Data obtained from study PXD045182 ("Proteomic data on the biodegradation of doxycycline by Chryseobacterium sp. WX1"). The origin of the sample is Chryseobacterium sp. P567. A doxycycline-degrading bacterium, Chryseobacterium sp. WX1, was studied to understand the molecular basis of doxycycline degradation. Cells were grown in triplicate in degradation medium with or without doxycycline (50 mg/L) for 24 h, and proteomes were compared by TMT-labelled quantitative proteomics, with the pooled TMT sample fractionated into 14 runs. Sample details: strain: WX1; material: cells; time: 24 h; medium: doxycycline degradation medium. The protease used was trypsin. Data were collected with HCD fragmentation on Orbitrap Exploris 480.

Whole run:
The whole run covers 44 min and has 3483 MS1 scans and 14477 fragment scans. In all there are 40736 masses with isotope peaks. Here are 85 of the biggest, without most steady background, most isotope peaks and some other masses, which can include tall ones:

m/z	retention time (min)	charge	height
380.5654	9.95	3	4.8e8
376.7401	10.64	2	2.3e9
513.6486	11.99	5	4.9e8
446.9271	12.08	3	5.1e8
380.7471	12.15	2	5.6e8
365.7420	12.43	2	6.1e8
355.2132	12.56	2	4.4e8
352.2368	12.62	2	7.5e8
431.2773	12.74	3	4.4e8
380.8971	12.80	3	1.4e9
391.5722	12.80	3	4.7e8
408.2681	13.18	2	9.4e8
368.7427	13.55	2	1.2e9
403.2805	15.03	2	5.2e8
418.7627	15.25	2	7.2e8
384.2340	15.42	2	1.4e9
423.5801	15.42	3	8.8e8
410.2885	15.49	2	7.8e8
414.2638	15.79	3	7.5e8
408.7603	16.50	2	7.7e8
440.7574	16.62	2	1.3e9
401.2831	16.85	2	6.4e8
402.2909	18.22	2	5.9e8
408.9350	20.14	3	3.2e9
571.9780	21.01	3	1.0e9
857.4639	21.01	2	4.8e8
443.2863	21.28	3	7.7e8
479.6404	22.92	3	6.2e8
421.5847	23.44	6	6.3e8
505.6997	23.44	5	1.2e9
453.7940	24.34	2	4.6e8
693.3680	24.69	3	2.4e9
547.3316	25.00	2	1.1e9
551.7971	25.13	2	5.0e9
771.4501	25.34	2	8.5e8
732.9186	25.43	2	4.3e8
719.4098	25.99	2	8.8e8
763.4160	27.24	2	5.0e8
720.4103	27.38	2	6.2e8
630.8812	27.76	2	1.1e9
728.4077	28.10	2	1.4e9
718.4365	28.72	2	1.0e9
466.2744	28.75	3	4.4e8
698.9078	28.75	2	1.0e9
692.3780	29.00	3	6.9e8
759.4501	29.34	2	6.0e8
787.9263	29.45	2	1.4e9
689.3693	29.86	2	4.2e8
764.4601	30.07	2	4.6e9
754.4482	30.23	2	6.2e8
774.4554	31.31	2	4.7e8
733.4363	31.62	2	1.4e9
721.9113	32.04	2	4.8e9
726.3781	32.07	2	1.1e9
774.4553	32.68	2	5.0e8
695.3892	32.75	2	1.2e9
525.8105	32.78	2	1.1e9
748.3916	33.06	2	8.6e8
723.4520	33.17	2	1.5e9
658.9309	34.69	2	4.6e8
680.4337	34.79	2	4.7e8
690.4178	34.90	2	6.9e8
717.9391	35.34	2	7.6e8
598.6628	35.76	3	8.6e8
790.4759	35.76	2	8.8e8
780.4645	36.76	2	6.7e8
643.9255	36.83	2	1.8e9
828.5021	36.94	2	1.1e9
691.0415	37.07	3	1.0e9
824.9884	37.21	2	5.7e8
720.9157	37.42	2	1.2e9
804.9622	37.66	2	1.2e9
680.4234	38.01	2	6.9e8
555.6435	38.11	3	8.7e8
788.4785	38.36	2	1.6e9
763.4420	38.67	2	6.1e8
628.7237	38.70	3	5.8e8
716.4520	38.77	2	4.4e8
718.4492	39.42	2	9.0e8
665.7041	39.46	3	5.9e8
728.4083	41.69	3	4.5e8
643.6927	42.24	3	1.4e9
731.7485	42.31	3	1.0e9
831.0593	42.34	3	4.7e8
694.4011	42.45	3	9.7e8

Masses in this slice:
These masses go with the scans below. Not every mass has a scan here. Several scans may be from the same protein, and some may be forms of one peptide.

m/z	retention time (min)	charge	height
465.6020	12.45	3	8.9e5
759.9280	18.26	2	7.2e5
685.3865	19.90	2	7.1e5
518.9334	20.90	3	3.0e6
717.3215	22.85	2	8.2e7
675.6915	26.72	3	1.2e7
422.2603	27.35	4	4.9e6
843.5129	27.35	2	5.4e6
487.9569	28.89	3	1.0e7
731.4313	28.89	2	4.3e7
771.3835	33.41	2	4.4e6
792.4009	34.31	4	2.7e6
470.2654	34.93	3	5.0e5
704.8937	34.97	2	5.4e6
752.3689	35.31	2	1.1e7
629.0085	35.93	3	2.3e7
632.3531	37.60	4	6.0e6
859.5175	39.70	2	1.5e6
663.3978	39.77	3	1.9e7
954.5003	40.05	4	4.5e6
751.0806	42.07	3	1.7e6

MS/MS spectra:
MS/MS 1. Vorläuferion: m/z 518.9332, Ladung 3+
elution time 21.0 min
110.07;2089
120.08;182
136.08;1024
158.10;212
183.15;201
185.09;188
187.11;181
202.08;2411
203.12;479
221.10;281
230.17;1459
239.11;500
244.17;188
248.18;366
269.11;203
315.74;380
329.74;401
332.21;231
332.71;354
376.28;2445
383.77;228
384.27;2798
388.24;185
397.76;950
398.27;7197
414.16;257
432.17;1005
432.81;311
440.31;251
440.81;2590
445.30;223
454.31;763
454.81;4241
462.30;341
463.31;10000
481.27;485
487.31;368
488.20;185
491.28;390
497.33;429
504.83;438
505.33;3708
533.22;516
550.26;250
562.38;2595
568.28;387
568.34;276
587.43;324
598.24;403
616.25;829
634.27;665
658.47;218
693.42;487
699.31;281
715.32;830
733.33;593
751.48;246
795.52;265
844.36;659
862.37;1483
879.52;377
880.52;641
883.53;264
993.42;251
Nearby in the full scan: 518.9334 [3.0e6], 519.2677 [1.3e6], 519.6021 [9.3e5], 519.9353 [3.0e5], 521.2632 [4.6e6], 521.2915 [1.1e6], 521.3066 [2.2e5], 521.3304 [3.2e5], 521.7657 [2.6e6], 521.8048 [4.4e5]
Annotation:
- 376.28: y1 +K(tmt)
- 463.31: y2 +S
- 562.38: y3 +V
- 693.42: y4 +M
- 432.17: b3 +YMH
- 533.22: b4 +T
- 634.27: b5 +T
- 733.33: b6 +V
- 862.37: b7 +E
- 993.42: b8 +M
- 445.30: y2-H2O
- 414.16: b3-H2O
- 616.25: b5-H2O
- 715.32: b6-H2O
- 844.36: b7-H2O
- 187.11: int(VS)
- 221.10: int(HT-H2O)
- 239.11: int(HT)
- 269.11: int(MH)
- 110.07: H immonium
- 136.08: Y immonium
- 230.17: whole tag
Possible sequences:
#1 YMHTTVEMVSK(tmt), 0.99
From: M42 family peptidase (EU348_21195, A0A411DT69, Chryseobacterium indologenes)

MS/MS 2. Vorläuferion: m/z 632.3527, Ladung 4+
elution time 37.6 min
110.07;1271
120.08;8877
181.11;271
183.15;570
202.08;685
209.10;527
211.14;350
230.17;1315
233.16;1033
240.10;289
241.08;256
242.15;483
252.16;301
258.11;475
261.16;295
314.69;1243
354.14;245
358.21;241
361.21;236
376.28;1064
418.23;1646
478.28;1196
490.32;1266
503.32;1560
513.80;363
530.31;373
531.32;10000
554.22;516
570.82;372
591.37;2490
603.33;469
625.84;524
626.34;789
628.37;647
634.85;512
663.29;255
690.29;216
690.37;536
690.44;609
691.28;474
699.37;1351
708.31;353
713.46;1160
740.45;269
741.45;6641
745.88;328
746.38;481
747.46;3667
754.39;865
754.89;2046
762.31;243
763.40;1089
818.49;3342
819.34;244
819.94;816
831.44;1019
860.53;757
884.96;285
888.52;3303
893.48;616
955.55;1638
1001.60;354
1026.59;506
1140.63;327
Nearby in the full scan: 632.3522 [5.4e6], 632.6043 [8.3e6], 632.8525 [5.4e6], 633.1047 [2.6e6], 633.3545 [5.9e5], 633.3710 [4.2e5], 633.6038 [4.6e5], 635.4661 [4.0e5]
Annotation:
- 376.28: y1 +K(tmt)
- 490.32: y2 +N
- 591.37: y3 +T
- 690.44: y4 +V
- 747.46: y5 +G
- 818.49: y6 +A
- 955.55: y7 +H
- 478.28: y7²⁺
- 1026.59: y8 +A
- 513.80: y8²⁺
- 1140.63: y9 +N
- 570.82: y9²⁺
- 634.85: y10²⁺ +Q
- 699.37: y11²⁺ +E
- 763.40: y12²⁺ +Q
- 819.94: y13²⁺ +I
- 893.48: y14²⁺ +F
- 361.21: b1 +(tmt)-M
- 418.23: b2 +G
- 531.32: b3 +I
- 628.37: b4 +P
- 741.45: b5 +I
- 888.52: b6 +F
- 1001.60: b7 +I
- 625.84: y10-H2O²⁺
- 626.34: y10-NH3²⁺
- 690.37: y11-H2O²⁺
- 754.39: y12-H2O²⁺
- 754.89: y12-NH3²⁺
- 884.96: y14-NH3²⁺
- 503.32: a3
- 713.46: a5
- 860.53: a6
- 181.11: int(AH-CO)
- 183.15: int(IP-CO)
- 209.10: int(AH)
- 211.14: int(IP)
- 233.16: int(IF-CO)
- 240.10: int(QE-H2O)
- 242.15: int(IQ)
- 258.11: int(QE)
- 261.16: int(IF)
- 358.21: int(PIF)
- 110.07: H immonium
- 120.08: F immonium
- 230.17: whole tag
Possible sequences:
#1 (tmt)-MGIPIFIQEQNAHAGVTNK(tmt), 0.99
From: UDP-N-acetylglucosamine--N-acetylmuramyl-(pentapeptide) pyrophosphoryl-undecaprenol N-acetylglucosamine transferase (murG, A0A411DSB8, Chryseobacterium indologenes)

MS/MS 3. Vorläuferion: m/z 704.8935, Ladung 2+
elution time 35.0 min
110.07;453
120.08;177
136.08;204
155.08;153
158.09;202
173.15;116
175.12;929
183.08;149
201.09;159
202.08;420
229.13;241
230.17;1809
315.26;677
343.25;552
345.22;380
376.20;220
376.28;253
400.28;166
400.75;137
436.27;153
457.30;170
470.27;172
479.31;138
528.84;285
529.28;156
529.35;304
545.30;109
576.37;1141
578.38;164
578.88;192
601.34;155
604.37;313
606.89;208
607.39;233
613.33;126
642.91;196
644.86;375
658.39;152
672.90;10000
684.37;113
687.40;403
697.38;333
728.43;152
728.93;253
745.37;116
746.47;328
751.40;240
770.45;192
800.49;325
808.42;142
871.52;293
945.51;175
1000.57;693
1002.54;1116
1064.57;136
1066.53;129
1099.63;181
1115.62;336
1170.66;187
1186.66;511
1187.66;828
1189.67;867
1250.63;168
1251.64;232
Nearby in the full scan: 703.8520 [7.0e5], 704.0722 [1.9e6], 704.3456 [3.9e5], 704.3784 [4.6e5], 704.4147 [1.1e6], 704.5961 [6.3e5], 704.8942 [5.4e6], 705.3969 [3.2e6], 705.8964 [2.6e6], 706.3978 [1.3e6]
Annotation:
- 175.12: y1 +R
- 345.22: y3 +VA
- 545.30: y5 +AE
- 658.39: y6 +I
- 1066.53: y10
- 343.25: b1 +(tmt)-I
- 400.28: b2 +G
- 457.30: b3 +G
- 604.37: b4 +F
- 751.40: b5 +M(ox)
- 1064.57: b8 +IAE
- 158.09: y1-NH3
- 229.13: y2-NH3
- 945.51: y9-CH4SO
- 1002.54: y10-CH4SO
- 687.40: b5-CH4SO
- 800.49: b6-CH4SO
- 871.52: b7-CH4SO
- 1000.57: b8-CH4SO
- 1099.63: b9-CH4SO
- 315.26: a1
- 576.37: a4
- 672.90: precursor-CH4SO²⁺
- 120.08: F immonium
- 230.17: whole tag
Possible sequences:
#1 (tmt)-IGGFM(ox)IAEVAR, 0.90
From: M42 family peptidase (EU348_21195, A0A411DT69, Chryseobacterium indologenes)

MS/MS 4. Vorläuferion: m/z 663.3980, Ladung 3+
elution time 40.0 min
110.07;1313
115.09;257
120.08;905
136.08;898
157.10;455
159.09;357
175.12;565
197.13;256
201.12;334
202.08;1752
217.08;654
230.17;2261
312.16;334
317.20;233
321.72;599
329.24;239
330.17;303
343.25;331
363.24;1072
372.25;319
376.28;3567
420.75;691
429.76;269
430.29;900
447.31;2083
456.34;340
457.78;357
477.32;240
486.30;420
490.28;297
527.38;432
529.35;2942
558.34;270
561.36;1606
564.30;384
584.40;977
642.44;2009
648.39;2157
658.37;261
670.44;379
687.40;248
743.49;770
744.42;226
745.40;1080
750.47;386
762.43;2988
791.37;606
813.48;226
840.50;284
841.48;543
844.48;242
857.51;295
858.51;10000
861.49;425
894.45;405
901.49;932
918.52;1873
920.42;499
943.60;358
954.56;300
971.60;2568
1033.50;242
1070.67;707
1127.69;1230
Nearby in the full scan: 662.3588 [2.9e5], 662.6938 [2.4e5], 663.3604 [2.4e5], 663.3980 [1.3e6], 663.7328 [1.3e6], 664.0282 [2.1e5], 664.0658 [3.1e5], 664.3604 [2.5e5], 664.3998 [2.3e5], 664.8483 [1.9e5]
Annotation:
- 376.28: y1 +K(tmt)
- 447.31: y2 +A
- 561.36: y3 +N
- 648.39: y4 +S
- 762.43: y5 +N
- 861.49: y6 +V
- 918.52: y7 +G
- 317.20: b1 +(tmt)-S
- 430.29: b2 +L
- 529.35: b3 +V
- 642.44: b4 +L
- 743.49: b5 +T
- 858.51: b6 +D
- 971.60: b7 +I
- 1070.67: b8 +V
- 1127.69: b9 +G
- 744.42: y5-H2O
- 745.40: y5-NH3
- 844.48: y6-NH3
- 901.49: y7-NH3
- 840.50: b6-H2O
- 943.60: a7
- 157.10: int(VG)
- 217.08: int(TD)
- 312.16: int(LTD-H2O)
- 330.17: int(LTD)
- 230.17: whole tag
Possible sequences:
#1 (tmt)-SLVLTDIVGVNSNAK(tmt), 0.99
From: Alanine racemase (EU348_19135, A0A411DS48, Chryseobacterium indologenes)

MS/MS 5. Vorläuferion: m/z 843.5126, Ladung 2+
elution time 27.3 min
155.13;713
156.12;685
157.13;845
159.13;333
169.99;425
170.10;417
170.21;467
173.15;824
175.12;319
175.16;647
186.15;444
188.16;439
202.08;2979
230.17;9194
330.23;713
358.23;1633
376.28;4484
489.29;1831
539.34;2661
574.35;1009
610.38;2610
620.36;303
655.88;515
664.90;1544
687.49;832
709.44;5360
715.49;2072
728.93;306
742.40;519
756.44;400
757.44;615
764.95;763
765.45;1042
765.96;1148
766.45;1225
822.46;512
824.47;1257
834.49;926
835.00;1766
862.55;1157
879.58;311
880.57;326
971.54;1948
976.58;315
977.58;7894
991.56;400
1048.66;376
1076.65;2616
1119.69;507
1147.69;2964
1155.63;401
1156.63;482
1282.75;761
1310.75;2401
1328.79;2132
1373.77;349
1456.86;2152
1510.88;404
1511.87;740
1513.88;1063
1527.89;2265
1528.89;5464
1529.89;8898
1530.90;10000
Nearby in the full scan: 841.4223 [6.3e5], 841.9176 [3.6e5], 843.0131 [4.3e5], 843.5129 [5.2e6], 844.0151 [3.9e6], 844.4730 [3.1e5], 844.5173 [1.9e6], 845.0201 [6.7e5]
Annotation:
- 376.28: y1 +K(tmt)
- 539.34: y2 +Y
- 610.38: y3 +A
- 709.44: y4 +V
- 824.47: y5 +D
- 971.54: y6 +F
- 1328.79: y7 +K(tmt)
- 664.90: y7²⁺
- 358.23: b1 +(tmt)-Q
- 715.49: b2 +K(tmt)
- 862.55: b3 +F
- 977.58: b4 +D
- 489.29: b4²⁺
- 1076.65: b5 +V
- 1147.69: b6 +A
- 574.35: b6²⁺
- 1310.75: b7 +Y
- 655.88: b7²⁺
- 330.23: a1
- 687.49: a2
- 1048.66: a5
- 1119.69: a6
- 1282.75: a7
- 835.00: precursor-NH3²⁺
- 620.36: int(K(tmt)FD)
- 230.17: whole tag
Possible sequences:
#1 (tmt)-QK(tmt)FDVAYK(tmt), 0.99
From: YceI family protein (EU348_16200, A0A411DQK2, Chryseobacterium indologenes)

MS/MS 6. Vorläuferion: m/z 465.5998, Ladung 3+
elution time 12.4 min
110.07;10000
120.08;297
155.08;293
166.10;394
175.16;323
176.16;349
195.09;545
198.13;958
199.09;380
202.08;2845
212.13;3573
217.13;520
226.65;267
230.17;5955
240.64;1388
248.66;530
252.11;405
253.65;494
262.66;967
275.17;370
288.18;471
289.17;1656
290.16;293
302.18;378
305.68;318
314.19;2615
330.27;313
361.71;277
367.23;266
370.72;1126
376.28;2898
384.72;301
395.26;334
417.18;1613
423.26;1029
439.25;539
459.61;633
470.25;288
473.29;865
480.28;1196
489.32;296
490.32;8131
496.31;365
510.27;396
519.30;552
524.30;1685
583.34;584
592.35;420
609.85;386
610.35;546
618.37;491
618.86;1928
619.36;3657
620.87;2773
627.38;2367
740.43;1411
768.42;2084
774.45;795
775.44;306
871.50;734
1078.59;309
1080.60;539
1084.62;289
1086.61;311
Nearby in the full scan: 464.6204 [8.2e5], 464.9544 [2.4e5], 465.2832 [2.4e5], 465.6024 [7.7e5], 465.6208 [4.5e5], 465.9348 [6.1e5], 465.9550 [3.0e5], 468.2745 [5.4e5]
Annotation: nothing assigned
Possible sequences: unidentified

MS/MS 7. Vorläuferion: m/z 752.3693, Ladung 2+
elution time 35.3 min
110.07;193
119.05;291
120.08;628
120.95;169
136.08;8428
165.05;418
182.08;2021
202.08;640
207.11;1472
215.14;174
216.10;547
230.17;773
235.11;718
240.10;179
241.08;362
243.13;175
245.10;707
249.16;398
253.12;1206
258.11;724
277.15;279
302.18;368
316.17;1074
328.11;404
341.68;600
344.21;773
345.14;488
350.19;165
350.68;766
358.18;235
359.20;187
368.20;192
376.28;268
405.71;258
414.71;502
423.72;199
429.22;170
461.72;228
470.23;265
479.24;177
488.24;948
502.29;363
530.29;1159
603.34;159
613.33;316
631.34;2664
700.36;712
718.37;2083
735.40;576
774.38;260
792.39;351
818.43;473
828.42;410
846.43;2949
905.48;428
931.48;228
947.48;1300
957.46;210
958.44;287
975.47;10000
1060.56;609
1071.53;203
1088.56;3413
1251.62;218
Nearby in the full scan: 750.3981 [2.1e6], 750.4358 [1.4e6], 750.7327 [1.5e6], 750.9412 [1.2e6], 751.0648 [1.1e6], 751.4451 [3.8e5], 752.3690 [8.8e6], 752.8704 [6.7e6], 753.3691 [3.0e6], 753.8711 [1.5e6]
Annotation:
- 182.08: y1 +Y
- 253.12: y2 +A
- 344.21: b1 +(tmt)-N
- 530.29: b2 +W
- 631.34: b3 +T
- 718.37: b4 +S
- 846.43: b5 +Q
- 975.47: b6 +E
- 1088.56: b7 +L
- 1251.62: b8 +Y
- 235.11: y2-H2O
- 613.33: b3-H2O
- 700.36: b4-H2O
- 828.42: b5-H2O
- 957.46: b6-H2O
- 958.44: b6-NH3
- 1071.53: b7-NH3
- 502.29: a2
- 603.34: a3
- 818.43: a5
- 947.48: a6
- 1060.56: a7
- 215.14: int(EL-CO)
- 216.10: int(SQ)
- 240.10: int(QE-H2O)
- 243.13: int(EL)
- 249.16: int(LY-CO)
- 258.11: int(QE)
- 277.15: int(LY)
- 345.14: int(SQE)
- 136.08: Y immonium
- 230.17: whole tag
Possible sequences:
#1 (tmt)-NWTSQELYAY, 0.99
From: Siderophore-interacting protein (EU348_09345, A0A411DLY3, Chryseobacterium indologenes)

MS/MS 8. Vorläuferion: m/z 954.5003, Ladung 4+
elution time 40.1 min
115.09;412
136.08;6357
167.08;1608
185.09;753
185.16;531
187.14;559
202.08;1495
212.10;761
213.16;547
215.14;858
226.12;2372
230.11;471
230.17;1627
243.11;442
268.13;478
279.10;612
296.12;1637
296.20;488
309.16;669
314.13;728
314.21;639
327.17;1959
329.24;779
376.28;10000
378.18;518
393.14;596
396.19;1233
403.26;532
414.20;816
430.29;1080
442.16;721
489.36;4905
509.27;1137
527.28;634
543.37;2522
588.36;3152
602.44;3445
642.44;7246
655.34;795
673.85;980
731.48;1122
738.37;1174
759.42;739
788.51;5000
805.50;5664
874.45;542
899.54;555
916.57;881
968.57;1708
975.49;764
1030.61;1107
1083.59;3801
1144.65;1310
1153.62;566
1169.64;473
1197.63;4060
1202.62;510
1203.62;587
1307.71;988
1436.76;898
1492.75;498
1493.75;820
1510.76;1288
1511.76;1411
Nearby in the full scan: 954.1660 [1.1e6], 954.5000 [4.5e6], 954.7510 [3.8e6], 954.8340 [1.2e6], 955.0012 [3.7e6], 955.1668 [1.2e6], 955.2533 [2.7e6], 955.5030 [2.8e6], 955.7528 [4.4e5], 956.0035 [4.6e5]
Annotation: nothing assigned
Possible sequences: unknown

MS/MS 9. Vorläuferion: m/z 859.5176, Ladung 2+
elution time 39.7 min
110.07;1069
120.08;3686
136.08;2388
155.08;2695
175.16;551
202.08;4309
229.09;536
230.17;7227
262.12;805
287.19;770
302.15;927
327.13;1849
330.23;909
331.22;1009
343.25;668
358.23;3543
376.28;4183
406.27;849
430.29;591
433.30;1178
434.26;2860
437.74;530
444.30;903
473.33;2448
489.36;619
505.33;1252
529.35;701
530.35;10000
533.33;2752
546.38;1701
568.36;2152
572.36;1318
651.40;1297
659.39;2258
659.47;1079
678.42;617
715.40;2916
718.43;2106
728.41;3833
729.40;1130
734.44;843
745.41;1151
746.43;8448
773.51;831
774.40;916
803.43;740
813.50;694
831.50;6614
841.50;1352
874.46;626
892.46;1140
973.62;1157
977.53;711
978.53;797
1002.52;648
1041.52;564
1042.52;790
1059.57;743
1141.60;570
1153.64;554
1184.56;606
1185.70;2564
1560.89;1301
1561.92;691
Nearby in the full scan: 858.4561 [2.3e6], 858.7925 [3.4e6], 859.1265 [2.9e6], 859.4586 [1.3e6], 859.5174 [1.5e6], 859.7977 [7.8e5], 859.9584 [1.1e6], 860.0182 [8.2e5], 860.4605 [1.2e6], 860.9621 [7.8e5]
Annotation:
- 376.28: y1 +K(tmt)
- 489.36: y2 +L
- 546.38: y3 +G
- 659.47: y4 +I
- 773.51: y5 +N
- 973.62: y7 +SI
- 1185.70: y9 +PN(deam)
- 287.19: b1 +(tmt)-G
- 434.26: b2 +F
- 533.33: b3 +V
- 745.41: b5 +PN(deam)
- 1059.57: b8 +SIN
- 529.35: y3-NH3
- 406.27: a2
- 505.33: a3
- 120.08: F immonium
- 230.17: whole tag
Possible sequences:
#1 (tmt)-GFVPN(deam)SINIGLK(tmt), 0.98
From: MBL fold metallo-hydrolase (EU348_13680, A0A411DP71, Chryseobacterium indologenes)

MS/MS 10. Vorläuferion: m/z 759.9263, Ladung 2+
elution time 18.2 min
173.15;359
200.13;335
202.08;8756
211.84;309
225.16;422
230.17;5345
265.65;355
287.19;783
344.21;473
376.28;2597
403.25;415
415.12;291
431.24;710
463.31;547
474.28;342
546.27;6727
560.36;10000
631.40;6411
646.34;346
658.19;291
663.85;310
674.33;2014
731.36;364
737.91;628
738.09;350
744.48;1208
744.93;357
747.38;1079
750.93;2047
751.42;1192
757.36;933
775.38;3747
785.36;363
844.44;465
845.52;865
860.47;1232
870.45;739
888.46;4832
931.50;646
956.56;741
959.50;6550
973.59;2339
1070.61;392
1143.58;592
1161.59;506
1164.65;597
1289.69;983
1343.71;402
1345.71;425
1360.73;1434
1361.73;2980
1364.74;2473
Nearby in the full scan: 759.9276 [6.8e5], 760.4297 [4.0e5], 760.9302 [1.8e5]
Annotation:
- 376.28: y1 +K(tmt)
- 463.31: y2 +S
- 560.36: y3 +P
- 631.40: y4 +A
- 744.48: y5 +I
- 845.52: y6 +T
- 973.59: y7 +Q
- 287.19: b1 +(tmt)-G
- 344.21: b2 +G
- 431.24: b3 +S
- 546.27: b4 +D
- 674.33: b5 +Q
- 775.38: b6 +T
- 888.46: b7 +I
- 959.50: b8 +A
- 1143.58: b10 +PS
- 956.56: y7-NH3
- 1070.61: y8-H2O
- 757.36: b6-H2O
- 870.45: b7-H2O
- 403.25: a3
- 646.34: a5
- 747.38: a6
- 860.47: a7
- 931.50: a8
- 750.93: precursor-H2O²⁺
- 751.42: precursor-NH3²⁺
- 230.17: whole tag
Possible sequences:
#1 (tmt)-GGSDQTIAPSK(tmt), 0.99
From: M42 family peptidase (EU348_21195, A0A411DT69, Chryseobacterium indologenes)

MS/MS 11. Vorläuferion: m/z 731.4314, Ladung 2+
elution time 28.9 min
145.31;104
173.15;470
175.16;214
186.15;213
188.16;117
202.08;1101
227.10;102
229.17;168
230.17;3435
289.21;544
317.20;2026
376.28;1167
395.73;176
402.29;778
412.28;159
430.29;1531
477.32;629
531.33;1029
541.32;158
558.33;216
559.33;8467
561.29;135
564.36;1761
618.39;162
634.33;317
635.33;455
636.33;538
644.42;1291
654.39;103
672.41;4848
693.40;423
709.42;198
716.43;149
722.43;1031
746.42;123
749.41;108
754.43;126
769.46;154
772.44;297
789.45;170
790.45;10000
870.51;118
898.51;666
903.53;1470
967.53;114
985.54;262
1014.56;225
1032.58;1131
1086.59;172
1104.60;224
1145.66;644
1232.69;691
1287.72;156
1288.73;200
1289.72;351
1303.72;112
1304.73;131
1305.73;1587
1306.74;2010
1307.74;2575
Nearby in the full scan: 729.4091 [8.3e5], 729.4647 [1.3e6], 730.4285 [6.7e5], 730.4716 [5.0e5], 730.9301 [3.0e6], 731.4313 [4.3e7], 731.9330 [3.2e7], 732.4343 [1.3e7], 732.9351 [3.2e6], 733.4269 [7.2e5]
Annotation:
- 376.28: y1 +K(tmt)
- 477.32: y2 +T
- 564.36: y3 +S
- 693.40: y4 +E
- 790.45: y5 +P
- 395.73: y5²⁺
- 903.53: y6 +I
- 1032.58: y7 +E
- 1145.66: y8 +I
- 317.20: b1 +(tmt)-S
- 430.29: b2 +I
- 559.33: b3 +E
- 672.41: b4 +I
- 769.46: b5 +P
- 898.51: b6 +E
- 985.54: b7 +S
- 1086.59: b8 +T
- 772.44: y5-H2O
- 1014.56: y7-H2O
- 412.28: b2-H2O
- 541.32: b3-H2O
- 967.53: b7-H2O
- 289.21: a1
- 402.29: a2
- 531.33: a3
- 644.42: a4
- 870.51: a6
- 722.43: precursor-H2O²⁺
- 227.10: int(PE)
- 230.17: whole tag
Possible sequences:
#1 (tmt)-SIEIPESTK(tmt), 0.99
From: Siderophore-interacting protein (EU348_09345, A0A411DLY3, Chryseobacterium indologenes)

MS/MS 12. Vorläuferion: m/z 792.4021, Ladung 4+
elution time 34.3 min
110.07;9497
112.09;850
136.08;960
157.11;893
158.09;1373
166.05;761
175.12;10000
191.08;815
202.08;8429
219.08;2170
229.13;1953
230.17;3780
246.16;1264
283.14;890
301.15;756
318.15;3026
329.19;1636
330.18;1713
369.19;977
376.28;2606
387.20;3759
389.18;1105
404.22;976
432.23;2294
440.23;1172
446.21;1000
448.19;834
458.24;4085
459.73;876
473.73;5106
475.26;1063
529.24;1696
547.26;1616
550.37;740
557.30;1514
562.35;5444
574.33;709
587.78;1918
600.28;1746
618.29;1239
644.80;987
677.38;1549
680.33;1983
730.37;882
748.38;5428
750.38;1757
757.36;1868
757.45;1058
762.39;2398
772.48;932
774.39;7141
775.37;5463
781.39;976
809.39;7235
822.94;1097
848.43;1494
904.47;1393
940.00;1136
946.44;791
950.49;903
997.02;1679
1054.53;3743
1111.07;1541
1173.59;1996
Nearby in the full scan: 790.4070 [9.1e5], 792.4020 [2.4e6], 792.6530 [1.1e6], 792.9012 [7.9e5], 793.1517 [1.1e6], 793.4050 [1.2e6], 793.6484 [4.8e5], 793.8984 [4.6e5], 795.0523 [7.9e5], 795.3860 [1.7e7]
Annotation:
- 175.12: y1 +R
- 246.16: y2 +A
- 432.23: y3 +W
- 547.26: y4 +D
- 848.43: y7 +TIS
- 1173.59: y10 +PLD
- 822.94: y12²⁺ +NK(tmt)
- 904.47: y13²⁺ +Y
- 940.00: y14²⁺ +A
- 997.02: y15²⁺ +N
- 1054.53: y16²⁺ +D
- 1111.07: y17²⁺ +I
- 809.39: b5
- 946.44: b6 +H
- 473.73: b6²⁺
- 587.78: b8²⁺ +ID
- 644.80: b9²⁺ +N
- 157.11: y1-H2O
- 158.09: y1-NH3
- 229.13: y2-NH3
- 529.24: y4-H2O
- 781.39: a5
- 110.07: H immonium
- 112.09: R-NH3 immonium
- 136.08: Y immonium
- 230.17: whole tag
Possible sequences:
#1 (tmt)-EYSAEHIDNAYNK(tmt)PLDTISDWAR, 0.99
From: MBL fold metallo-hydrolase (EU348_13680, A0A411DP71, Chryseobacterium indologenes)

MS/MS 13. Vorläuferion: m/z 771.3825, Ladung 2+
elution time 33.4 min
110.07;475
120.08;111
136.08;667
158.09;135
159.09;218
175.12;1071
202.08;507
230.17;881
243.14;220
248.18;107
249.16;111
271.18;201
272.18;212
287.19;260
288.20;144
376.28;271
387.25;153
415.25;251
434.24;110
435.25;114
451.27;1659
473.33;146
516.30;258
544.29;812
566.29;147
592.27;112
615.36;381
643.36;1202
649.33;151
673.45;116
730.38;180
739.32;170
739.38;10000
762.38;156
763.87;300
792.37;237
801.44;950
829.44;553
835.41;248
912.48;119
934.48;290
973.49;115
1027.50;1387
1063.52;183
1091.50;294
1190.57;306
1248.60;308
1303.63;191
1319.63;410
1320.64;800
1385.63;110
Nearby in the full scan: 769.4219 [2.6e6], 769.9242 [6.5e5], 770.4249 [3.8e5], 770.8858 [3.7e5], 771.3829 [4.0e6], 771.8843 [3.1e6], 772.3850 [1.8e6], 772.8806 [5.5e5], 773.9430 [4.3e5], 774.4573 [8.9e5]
Annotation:
- 175.12: y1 +R
- 288.20: y2 +I
- 451.27: y3 +Y
- 566.29: y4 +D
- 287.19: b1 +(tmt)-G
- 415.25: b2 +Q
- 544.29: b3 +E
- 643.36: b4 +V
- 829.44: b5 +W
- 1091.50: b7 +M(ox)D
- 158.09: y1-NH3
- 271.18: y2-NH3
- 434.24: y3-NH3
- 649.33: y5-CH4SO
- 835.41: y6-CH4SO
- 934.48: y7-CH4SO
- 1063.52: y8-CH4SO
- 912.48: b6-CH4SO
- 1027.50: b7-CH4SO
- 1190.57: b8-CH4SO
- 387.25: a2
- 516.30: a3
- 615.36: a4
- 801.44: a5
- 739.38: precursor-CH4SO²⁺
- 762.38: precursor-H2O²⁺
- 136.08: Y immonium
- 159.09: W immonium
- 230.17: whole tag
Possible sequences:
#1 (tmt)-GQEVWM(ox)DYIR, 0.99
From: M42 family peptidase (EU348_21195, A0A411DT69, Chryseobacterium indologenes)

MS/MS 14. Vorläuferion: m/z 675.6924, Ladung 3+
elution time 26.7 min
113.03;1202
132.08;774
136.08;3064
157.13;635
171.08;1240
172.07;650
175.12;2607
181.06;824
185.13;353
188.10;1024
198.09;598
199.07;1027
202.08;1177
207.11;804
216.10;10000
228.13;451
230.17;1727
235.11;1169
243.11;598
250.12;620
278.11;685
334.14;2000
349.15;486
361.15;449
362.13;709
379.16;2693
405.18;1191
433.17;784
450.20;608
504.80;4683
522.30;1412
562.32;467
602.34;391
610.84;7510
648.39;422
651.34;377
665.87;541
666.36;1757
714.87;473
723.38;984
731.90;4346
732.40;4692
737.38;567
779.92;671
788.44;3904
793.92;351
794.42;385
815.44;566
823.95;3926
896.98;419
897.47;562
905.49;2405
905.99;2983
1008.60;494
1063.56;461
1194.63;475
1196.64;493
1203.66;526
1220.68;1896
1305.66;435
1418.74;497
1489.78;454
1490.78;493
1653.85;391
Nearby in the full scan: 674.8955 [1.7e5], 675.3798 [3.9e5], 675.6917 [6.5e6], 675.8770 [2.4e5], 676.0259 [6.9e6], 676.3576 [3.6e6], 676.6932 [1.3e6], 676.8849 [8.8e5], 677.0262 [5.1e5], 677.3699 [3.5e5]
Annotation:
- 175.12: y1 +R
- 522.30: y4 +SFI
- 651.34: y5 +E
- 1008.60: y6 +K(tmt)
- 504.80: y6²⁺
- 562.32: y7²⁺ +D
- 1220.68: y8 +P
- 610.84: y8²⁺
- 731.90: y10²⁺ +NQ
- 788.44: y11²⁺ +L
- 823.95: y12²⁺ +A
- 905.49: y13²⁺ +Y
- 216.10: b2 +TN
- 379.16: b3 +Y
- 450.20: b4 +A
- 1203.66: y8-NH3
- 602.34: y8-NH3²⁺
- 665.87: y9-H2O²⁺
- 666.36: y9-NH3²⁺
- 723.38: y10-NH3²⁺
- 779.92: y11-NH3²⁺
- 815.44: y12-NH3²⁺
- 896.98: y13-NH3²⁺
- 198.09: b2-H2O
- 199.07: b2-NH3
- 361.15: b3-H2O
- 362.13: b3-NH3
- 433.17: b4-NH3
- 188.10: a2
- 157.13: int(AL-CO)
- 185.13: int(AL)
- 207.11: int(YA-CO)
- 228.13: int(LN)
- 235.11: int(YA)
- 243.11: int(NQ)
- 250.12: int(NY-CO)
- 278.11: int(NY)
- 349.15: int(NYA)
- 136.08: Y immonium
- 230.17: whole tag
- 732.40: y10²⁺ M+1
- 897.47: y13-NH3²⁺ M+1
- 905.99: y13²⁺ M+1
Possible sequences:
#1 TNYALNQPDK(tmt)ESFIR, 0.99
From: a variant or close relative of MBL fold metallo-hydrolase (EU348_13680, A0A411DP71, Chryseobacterium indologenes)

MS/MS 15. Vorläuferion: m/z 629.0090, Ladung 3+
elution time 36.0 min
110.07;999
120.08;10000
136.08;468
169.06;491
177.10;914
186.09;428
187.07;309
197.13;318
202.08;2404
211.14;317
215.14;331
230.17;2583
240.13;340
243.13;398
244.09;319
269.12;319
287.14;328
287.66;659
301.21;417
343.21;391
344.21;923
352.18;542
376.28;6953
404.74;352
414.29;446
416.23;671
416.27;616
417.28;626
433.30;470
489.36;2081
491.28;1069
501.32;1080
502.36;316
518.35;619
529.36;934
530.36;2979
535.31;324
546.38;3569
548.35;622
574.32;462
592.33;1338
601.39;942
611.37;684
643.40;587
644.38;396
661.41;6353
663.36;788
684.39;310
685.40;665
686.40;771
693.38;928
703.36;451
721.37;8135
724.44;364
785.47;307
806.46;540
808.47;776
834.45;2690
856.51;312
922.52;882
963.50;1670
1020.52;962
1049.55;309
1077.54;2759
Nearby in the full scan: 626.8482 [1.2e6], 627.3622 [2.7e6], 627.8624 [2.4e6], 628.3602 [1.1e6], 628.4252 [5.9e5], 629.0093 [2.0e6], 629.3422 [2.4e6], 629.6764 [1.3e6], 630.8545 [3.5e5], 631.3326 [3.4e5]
Annotation:
- 376.28: y1 +K(tmt)
- 489.36: y2 +I
- 546.38: y3 +G
- 661.41: y4 +N(deam)
- 808.47: y5 +F
- 404.74: y5²⁺
- 922.52: y7 +GG
- 344.21: b1 +(tmt)-N
- 491.28: b2 +F
- 592.33: b3 +T
- 721.37: b4 +E
- 834.45: b5 +I
- 963.50: b6 +E
- 1020.52: b7 +G
- 1077.54: b8 +G
- 529.36: y3-NH3
- 643.40: y4-H2O
- 644.38: y4-NH3
- 574.32: b3-H2O
- 703.36: b4-H2O
- 693.38: a4
- 806.46: a5
- 1049.55: a8
- 169.06: int(EG-H2O)
- 187.07: int(EG)
- 215.14: int(EI-CO)
- 243.13: int(EI)
- 244.09: int(EGG)
- 120.08: F immonium
- 230.17: whole tag
Possible sequences:
#1 (tmt)-NFTEIEGGFN(deam)GIK(tmt), 0.99
From: MBL fold metallo-hydrolase (EU348_13680, A0A411DP71, Chryseobacterium indologenes)

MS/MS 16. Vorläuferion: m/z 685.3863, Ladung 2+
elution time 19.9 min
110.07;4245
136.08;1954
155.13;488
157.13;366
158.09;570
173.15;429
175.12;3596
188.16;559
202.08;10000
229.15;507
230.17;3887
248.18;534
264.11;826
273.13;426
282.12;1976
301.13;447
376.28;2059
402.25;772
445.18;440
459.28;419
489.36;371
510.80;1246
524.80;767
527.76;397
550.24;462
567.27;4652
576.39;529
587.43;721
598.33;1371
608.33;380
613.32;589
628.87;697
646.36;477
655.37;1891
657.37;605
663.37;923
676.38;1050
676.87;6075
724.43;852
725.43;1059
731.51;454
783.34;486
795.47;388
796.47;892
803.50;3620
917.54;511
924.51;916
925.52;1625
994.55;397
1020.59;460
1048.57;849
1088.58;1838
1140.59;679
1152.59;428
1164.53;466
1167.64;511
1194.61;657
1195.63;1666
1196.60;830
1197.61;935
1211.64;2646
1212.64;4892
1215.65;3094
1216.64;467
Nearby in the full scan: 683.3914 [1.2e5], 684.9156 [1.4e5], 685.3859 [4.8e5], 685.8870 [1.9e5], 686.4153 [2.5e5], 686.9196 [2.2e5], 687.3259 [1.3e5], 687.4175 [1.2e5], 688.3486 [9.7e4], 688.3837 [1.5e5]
Annotation:
- 175.12: y1 +R
- 567.27: y4 +NMF
- 783.34: y6 +TD
- 587.43: b1 +(tmt)-K(tmt)
- 803.50: b3 +TD
- 917.54: b4 +N
- 459.28: b4²⁺
- 1048.57: b5 +M
- 524.80: b5²⁺
- 598.33: b6²⁺ +F
- 158.09: y1-NH3
- 550.24: y4-NH3
- 1020.59: a5
- 676.38: precursor-H2O²⁺
- 676.87: precursor-NH3²⁺
- 230.17: whole tag
Possible sequences:
#1 (tmt)-K(tmt)TDNMFR, 0.90
From: Beta-mannosidase B (EU348_08780, A0A411DLM6, Chryseobacterium indologenes)

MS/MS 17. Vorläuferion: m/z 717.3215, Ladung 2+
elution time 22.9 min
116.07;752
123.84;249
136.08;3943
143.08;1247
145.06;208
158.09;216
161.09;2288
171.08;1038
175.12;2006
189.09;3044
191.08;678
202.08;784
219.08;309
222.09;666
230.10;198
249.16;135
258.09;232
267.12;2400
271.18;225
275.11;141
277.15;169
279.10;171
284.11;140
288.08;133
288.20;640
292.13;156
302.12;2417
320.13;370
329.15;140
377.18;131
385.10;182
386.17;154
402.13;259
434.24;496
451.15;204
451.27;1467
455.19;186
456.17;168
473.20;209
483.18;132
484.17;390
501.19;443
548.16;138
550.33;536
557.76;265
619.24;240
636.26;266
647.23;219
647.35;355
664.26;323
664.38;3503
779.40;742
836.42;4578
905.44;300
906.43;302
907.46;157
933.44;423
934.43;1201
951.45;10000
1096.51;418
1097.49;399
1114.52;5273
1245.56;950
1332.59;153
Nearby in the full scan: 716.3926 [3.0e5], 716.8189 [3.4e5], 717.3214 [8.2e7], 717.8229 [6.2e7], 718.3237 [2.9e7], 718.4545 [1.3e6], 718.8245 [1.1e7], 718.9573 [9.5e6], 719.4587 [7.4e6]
Annotation: nothing assigned
Possible sequences: no reliable match

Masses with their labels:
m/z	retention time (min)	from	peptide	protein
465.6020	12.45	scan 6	unknown	-
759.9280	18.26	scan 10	(tmt)-GGSDQTIAPSK(tmt)	M42 family peptidase (A0A411DT69)
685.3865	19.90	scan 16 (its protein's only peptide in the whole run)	(tmt)-K(tmt)TDNMFR	Beta-mannosidase B (A0A411DLM6) (rests on one peptide)
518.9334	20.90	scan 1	YMHTTVEMVSK(tmt)	M42 family peptidase (A0A411DT69)
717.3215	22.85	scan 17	unknown	-
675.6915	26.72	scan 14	TNYALNQPDK(tmt)ESFIR	a variant or close relative of MBL fold metallo-hydrolase (A0A411DP71)
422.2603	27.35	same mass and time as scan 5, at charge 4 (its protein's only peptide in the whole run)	(tmt)-QK(tmt)FDVAYK(tmt)	YceI family protein (A0A411DQK2) (rests on one peptide)
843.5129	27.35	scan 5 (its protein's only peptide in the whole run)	(tmt)-QK(tmt)FDVAYK(tmt)	YceI family protein (A0A411DQK2) (rests on one peptide)
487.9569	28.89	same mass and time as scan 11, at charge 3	(tmt)-SIEIPESTK(tmt)	Siderophore-interacting protein (A0A411DLY3)
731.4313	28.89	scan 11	(tmt)-SIEIPESTK(tmt)	Siderophore-interacting protein (A0A411DLY3)
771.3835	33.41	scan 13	(tmt)-GQEVWM(ox)DYIR	M42 family peptidase (A0A411DT69)
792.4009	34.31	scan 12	(tmt)-EYSAEHIDNAYNK(tmt)PLDTISDWAR	MBL fold metallo-hydrolase (A0A411DP71)
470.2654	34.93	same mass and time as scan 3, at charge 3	(tmt)-IGGFM(ox)IAEVAR	M42 family peptidase (A0A411DT69)
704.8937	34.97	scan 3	(tmt)-IGGFM(ox)IAEVAR	M42 family peptidase (A0A411DT69)
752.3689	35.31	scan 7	(tmt)-NWTSQELYAY	Siderophore-interacting protein (A0A411DLY3)
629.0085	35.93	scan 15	(tmt)-NFTEIEGGFN(deam)GIK(tmt)	MBL fold metallo-hydrolase (A0A411DP71)
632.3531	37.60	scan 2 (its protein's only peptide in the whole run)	(tmt)-MGIPIFIQEQNAHAGVTNK(tmt)	murG (rests on one peptide)
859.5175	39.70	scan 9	(tmt)-GFVPN(deam)SINIGLK(tmt)	MBL fold metallo-hydrolase (A0A411DP71)
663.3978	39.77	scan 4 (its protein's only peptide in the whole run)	(tmt)-SLVLTDIVGVNSNAK(tmt)	Alanine racemase (A0A411DS48) (rests on one peptide)
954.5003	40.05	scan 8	unknown	-
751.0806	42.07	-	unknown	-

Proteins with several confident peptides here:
- Scans 1, 3, 10 and 13: 4 peptides of M42 family peptidase (EU348_21195, A0A411DT69, Chryseobacterium indologenes). These scans cover residues 27-36, 90-100, 182-192 and 321-331 of its 357 residues.
- Scans 7 and 11: 2 peptides of Siderophore-interacting protein (EU348_09345, A0A411DLY3, Chryseobacterium indologenes). These scans cover residues 206-214 and 237-246 of its 270 residues.
- Scans 9, 12, 14 and 15: 4 peptides of MBL fold metallo-hydrolase (EU348_13680, A0A411DP71, Chryseobacterium indologenes) or of its close relatives.